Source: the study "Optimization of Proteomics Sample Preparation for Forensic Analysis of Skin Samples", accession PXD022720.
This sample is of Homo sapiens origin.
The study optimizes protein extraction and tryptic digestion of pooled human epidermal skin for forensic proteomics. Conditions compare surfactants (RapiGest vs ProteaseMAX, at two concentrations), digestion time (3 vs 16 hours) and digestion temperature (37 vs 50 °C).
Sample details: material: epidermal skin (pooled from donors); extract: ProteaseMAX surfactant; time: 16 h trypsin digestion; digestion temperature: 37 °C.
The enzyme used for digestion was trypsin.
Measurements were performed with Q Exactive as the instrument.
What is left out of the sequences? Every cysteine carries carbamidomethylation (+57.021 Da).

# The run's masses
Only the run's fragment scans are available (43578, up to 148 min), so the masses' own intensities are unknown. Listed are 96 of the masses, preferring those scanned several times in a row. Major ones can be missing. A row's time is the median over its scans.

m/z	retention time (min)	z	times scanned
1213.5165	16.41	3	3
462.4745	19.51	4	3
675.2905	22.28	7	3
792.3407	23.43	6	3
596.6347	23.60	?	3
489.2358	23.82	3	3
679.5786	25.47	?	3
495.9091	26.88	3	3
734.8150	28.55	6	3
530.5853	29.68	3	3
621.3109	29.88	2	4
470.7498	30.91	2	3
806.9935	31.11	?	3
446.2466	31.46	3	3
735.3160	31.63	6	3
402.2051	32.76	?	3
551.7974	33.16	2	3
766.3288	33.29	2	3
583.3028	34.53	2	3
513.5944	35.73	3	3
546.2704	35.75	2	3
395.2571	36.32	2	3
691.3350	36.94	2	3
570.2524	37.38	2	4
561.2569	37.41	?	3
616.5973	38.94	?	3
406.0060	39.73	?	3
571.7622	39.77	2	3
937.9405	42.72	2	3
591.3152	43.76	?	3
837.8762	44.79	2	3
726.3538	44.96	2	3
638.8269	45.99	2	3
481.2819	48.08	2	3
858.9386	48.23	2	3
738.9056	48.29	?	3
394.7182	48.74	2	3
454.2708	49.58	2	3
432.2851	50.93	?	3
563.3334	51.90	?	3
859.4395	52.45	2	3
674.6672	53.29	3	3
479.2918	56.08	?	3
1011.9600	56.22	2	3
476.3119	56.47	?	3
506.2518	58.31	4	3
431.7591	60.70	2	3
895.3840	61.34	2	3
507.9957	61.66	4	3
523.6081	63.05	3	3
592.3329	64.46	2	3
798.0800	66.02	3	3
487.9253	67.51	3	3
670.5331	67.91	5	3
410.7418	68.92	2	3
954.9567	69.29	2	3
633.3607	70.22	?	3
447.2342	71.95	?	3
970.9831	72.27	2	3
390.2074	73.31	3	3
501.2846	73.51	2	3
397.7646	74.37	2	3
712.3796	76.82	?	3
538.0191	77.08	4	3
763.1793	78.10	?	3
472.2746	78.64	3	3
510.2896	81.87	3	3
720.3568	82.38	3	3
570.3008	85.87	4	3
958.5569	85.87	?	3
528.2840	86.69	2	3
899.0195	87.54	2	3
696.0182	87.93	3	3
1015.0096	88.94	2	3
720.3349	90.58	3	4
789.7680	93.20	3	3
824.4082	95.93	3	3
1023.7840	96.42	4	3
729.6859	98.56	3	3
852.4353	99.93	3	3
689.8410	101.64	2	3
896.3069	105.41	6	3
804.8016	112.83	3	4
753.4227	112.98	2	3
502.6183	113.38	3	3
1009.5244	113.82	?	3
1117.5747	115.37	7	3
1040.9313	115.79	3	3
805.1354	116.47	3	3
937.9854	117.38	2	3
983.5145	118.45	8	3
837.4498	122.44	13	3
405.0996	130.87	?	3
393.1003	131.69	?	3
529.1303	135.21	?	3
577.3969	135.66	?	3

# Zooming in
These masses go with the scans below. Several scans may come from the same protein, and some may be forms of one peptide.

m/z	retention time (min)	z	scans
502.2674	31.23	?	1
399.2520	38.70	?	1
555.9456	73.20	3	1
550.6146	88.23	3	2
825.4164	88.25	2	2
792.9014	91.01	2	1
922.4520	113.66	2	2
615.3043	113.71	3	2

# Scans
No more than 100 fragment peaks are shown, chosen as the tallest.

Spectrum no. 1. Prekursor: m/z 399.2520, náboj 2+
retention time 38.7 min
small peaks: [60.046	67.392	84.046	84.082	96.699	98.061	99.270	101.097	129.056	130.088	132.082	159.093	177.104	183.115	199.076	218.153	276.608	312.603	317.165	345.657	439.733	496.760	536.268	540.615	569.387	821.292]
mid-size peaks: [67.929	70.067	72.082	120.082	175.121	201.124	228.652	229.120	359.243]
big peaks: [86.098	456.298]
Putative IDs: {"EVLPAIR": "fairly high"}
Source protein: Sulfhydryl oxidase 1 (QSOX1, O00391)
Explained peaks: {"70.067": "imm P", "72.082": "imm V", "84.046": "imm E-H2O", "86.098": "imm L/I", "175.121": "y1", "201.124": "a2", "228.652": "y4 2+", "229.120": "b2", "359.243": "y3", "456.298": "y4", "569.387": "y5"}

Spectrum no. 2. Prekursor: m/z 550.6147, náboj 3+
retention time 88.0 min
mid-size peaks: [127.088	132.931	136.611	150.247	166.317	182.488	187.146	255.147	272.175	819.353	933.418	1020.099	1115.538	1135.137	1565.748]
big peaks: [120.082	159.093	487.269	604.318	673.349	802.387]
Putative IDs: {"LTFQNLMEWTNPR": "high"}
Source protein: Serpin B7 (SERPINB7, O75635)
Explained peaks: {"120.082": "imm F", "159.093": "imm W", "187.146": "a2", "255.147": "y2-NH3", "272.175": "y2", "487.269": "y4", "604.318": "b5", "673.349": "y5", "802.387": "y6"}

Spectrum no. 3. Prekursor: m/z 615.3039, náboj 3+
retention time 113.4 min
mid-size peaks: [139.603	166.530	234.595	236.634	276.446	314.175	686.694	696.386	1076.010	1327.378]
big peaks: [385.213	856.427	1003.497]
Putative IDs: {"[Acetyl]-ASLAAANAEFCFNLFR": "fairly high"}
Source protein: Serpin B7 (SERPINB7, O75635)
Explained peaks: {"314.175": "b3", "385.213": "b4", "696.386": "y5", "856.427": "y6", "1003.497": "y7"}

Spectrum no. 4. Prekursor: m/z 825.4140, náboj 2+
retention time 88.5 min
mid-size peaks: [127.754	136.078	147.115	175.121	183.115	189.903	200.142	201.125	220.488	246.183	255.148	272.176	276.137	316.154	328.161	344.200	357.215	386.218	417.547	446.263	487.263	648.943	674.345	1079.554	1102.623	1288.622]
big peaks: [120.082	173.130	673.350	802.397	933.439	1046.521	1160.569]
The same neutral mass as scan 2, at another charge. Recurring here: that scan's y2, y4, y5 and y6.
Putative IDs: {"LTFQNLMEWTNPR": "high"}
Source protein: Serpin B7 (SERPINB7, O75635)
Explained peaks: {"120.082": "imm F", "175.121": "y1", "255.148": "y2-NH3", "272.176": "y2", "276.137": "internal FQ", "344.200": "b3-H2O", "386.218": "y3", "487.263": "y4", "673.350": "y5", "802.397": "y6", "933.439": "y7", "1046.521": "y8", "1160.569": "y9", "1288.622": "y10"}

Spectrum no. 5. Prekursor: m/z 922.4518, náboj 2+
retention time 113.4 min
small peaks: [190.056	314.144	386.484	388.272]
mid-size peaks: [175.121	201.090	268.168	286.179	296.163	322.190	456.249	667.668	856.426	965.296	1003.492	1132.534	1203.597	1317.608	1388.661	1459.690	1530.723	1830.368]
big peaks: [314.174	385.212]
The same neutral mass as scan 3, at another charge and at about the same time. Recurring here: that scan's b3, b4, y6 and y7.
Putative IDs: {"[Acetyl]-ASLAAANAEFCFNLFR": "high"}
Source protein: Serpin B7 (SERPINB7, O75635)
Explained peaks: {"175.121": "y1", "201.090": "b2", "286.179": "a3", "296.163": "b3-H2O", "314.174": "b3", "322.190": "y2", "385.212": "b4", "456.249": "b5", "856.426": "y6", "1003.492": "y7", "1132.534": "y8", "1317.608": "y10", "1388.661": "y11", "1459.690": "y12", "1530.723": "y13"}

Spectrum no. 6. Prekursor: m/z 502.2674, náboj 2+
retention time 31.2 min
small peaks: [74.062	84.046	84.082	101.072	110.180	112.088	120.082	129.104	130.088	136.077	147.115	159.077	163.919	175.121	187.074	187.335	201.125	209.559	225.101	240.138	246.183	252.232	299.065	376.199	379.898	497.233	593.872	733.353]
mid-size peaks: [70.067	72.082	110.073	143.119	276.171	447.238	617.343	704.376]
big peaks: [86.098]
Putative IDs: {"ADLSGIASGGR": "high"}
Source protein: Serpin B7 (SERPINB7, O75635)
Explained peaks: {"86.098": "imm L/I", "112.088": "imm R-NH3", "159.077": "a2", "175.121": "y1", "187.074": "b2", "201.125": "internal LS", "376.199": "y4", "447.238": "y5", "617.343": "y7", "704.376": "y8"}

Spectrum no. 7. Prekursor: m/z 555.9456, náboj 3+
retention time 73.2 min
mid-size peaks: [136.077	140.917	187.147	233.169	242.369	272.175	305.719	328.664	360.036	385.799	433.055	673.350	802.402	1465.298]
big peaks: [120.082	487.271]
Compared with scan 2, the neutral mass is about 15.99 Da heavier. Recurring here: that scan's y2, y4 and y5.
Putative IDs: {"LTFQNLM[Oxidation]EWTNPR": "fairly high"}
Source protein: Serpin B7 (SERPINB7, O75635)
Explained peaks: {"120.082": "imm F", "187.147": "a2", "272.175": "y2", "328.664": "y5-NH3 2+", "487.271": "y4", "673.350": "y5"}

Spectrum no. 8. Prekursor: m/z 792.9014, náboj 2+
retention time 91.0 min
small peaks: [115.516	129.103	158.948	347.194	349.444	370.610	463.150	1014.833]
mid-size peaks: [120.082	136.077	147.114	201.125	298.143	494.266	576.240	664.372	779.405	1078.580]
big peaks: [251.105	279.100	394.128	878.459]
Putative IDs: {"DYDLSIVN[Deamidated]GLFAEK": "high"}
Source protein: Serpin B7 (SERPINB7, O75635)
Explained peaks: {"120.082": "imm F", "129.103": "y1-H2O", "136.077": "imm Y", "147.114": "y1", "201.125": "internal LS", "251.105": "a2", "279.100": "b2", "347.194": "y3", "394.128": "b3", "494.266": "y4", "576.240": "b5-H2O", "664.372": "y6", "779.405": "y7", "1078.580": "y10"}

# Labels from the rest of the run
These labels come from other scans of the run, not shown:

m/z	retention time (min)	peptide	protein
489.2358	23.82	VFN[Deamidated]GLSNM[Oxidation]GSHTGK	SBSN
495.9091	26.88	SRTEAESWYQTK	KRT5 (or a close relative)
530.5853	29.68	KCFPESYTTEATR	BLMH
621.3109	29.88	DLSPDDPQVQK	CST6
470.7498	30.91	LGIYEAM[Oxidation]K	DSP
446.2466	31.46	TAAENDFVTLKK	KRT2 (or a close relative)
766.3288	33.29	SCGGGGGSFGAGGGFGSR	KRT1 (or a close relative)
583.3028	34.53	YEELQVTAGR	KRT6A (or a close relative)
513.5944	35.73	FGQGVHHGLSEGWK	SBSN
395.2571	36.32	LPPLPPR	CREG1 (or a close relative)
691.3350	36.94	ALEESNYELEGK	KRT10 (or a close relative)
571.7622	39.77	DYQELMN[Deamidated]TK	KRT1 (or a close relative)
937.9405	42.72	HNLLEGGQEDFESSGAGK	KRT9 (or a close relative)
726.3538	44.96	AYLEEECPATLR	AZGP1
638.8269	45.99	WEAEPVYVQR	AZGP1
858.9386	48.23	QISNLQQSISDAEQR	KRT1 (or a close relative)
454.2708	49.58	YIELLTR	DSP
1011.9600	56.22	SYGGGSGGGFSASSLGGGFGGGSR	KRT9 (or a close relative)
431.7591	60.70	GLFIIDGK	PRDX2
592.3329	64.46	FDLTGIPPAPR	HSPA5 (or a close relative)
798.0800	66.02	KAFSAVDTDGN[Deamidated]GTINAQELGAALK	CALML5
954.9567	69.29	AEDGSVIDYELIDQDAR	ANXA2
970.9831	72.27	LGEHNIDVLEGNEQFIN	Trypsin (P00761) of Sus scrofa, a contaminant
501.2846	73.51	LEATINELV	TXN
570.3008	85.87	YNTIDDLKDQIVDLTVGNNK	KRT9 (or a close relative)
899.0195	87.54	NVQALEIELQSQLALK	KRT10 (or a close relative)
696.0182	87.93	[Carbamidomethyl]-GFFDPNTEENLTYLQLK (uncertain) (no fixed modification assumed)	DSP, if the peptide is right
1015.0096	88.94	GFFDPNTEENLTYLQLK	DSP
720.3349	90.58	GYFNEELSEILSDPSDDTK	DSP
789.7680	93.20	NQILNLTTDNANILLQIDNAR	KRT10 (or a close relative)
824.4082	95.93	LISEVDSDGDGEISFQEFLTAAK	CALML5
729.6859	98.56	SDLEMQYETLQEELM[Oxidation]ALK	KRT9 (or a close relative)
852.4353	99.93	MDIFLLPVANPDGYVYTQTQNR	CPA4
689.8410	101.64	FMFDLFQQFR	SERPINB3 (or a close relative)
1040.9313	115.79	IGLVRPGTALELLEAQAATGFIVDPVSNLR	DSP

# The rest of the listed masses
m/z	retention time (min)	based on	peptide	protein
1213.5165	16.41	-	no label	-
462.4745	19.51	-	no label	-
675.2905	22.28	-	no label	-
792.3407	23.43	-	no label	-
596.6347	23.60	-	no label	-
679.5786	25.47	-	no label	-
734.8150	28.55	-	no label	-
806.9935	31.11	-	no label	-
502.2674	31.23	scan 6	ADLSGIASGGR	SERPINB7
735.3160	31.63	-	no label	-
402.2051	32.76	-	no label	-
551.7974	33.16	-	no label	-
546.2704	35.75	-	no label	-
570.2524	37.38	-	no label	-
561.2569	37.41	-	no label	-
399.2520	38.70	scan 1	EVLPAIR	QSOX1
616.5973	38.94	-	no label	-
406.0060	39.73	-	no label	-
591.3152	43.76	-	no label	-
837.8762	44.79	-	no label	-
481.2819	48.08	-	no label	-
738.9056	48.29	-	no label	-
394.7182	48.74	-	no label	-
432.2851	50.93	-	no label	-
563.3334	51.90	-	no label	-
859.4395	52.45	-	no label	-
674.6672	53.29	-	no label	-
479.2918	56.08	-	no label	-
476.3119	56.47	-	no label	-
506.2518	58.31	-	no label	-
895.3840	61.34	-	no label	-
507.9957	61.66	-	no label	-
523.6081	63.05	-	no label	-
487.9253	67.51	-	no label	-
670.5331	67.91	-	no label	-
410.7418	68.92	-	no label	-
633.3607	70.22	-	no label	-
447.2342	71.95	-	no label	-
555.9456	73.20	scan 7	LTFQNLM[Oxidation]EWTNPR	SERPINB7
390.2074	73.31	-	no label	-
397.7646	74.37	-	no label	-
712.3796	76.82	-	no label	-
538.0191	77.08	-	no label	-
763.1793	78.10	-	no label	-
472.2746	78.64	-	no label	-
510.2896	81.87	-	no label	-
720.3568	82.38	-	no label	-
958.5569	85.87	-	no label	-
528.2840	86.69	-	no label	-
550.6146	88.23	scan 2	LTFQNLMEWTNPR	SERPINB7
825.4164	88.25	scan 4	LTFQNLMEWTNPR	SERPINB7
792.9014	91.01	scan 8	DYDLSIVN[Deamidated]GLFAEK	SERPINB7
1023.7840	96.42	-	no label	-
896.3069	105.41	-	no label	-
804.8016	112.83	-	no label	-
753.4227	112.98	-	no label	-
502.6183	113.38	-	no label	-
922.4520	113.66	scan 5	[Acetyl]-ASLAAANAEFCFNLFR	SERPINB7
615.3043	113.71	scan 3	[Acetyl]-ASLAAANAEFCFNLFR	SERPINB7
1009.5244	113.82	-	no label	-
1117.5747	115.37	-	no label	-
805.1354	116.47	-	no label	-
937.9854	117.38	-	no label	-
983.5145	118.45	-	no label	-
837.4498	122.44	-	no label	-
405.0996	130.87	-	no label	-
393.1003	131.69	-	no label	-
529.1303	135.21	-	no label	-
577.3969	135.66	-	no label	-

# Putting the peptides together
- Scans 2, 3, 4, 5, 6, 7 and 8: 4 peptides of Serpin B7 (SERPINB7, O75635). These scans cover residues 2-17, 93-106, 253-265 and 305-315 of its 380 residues.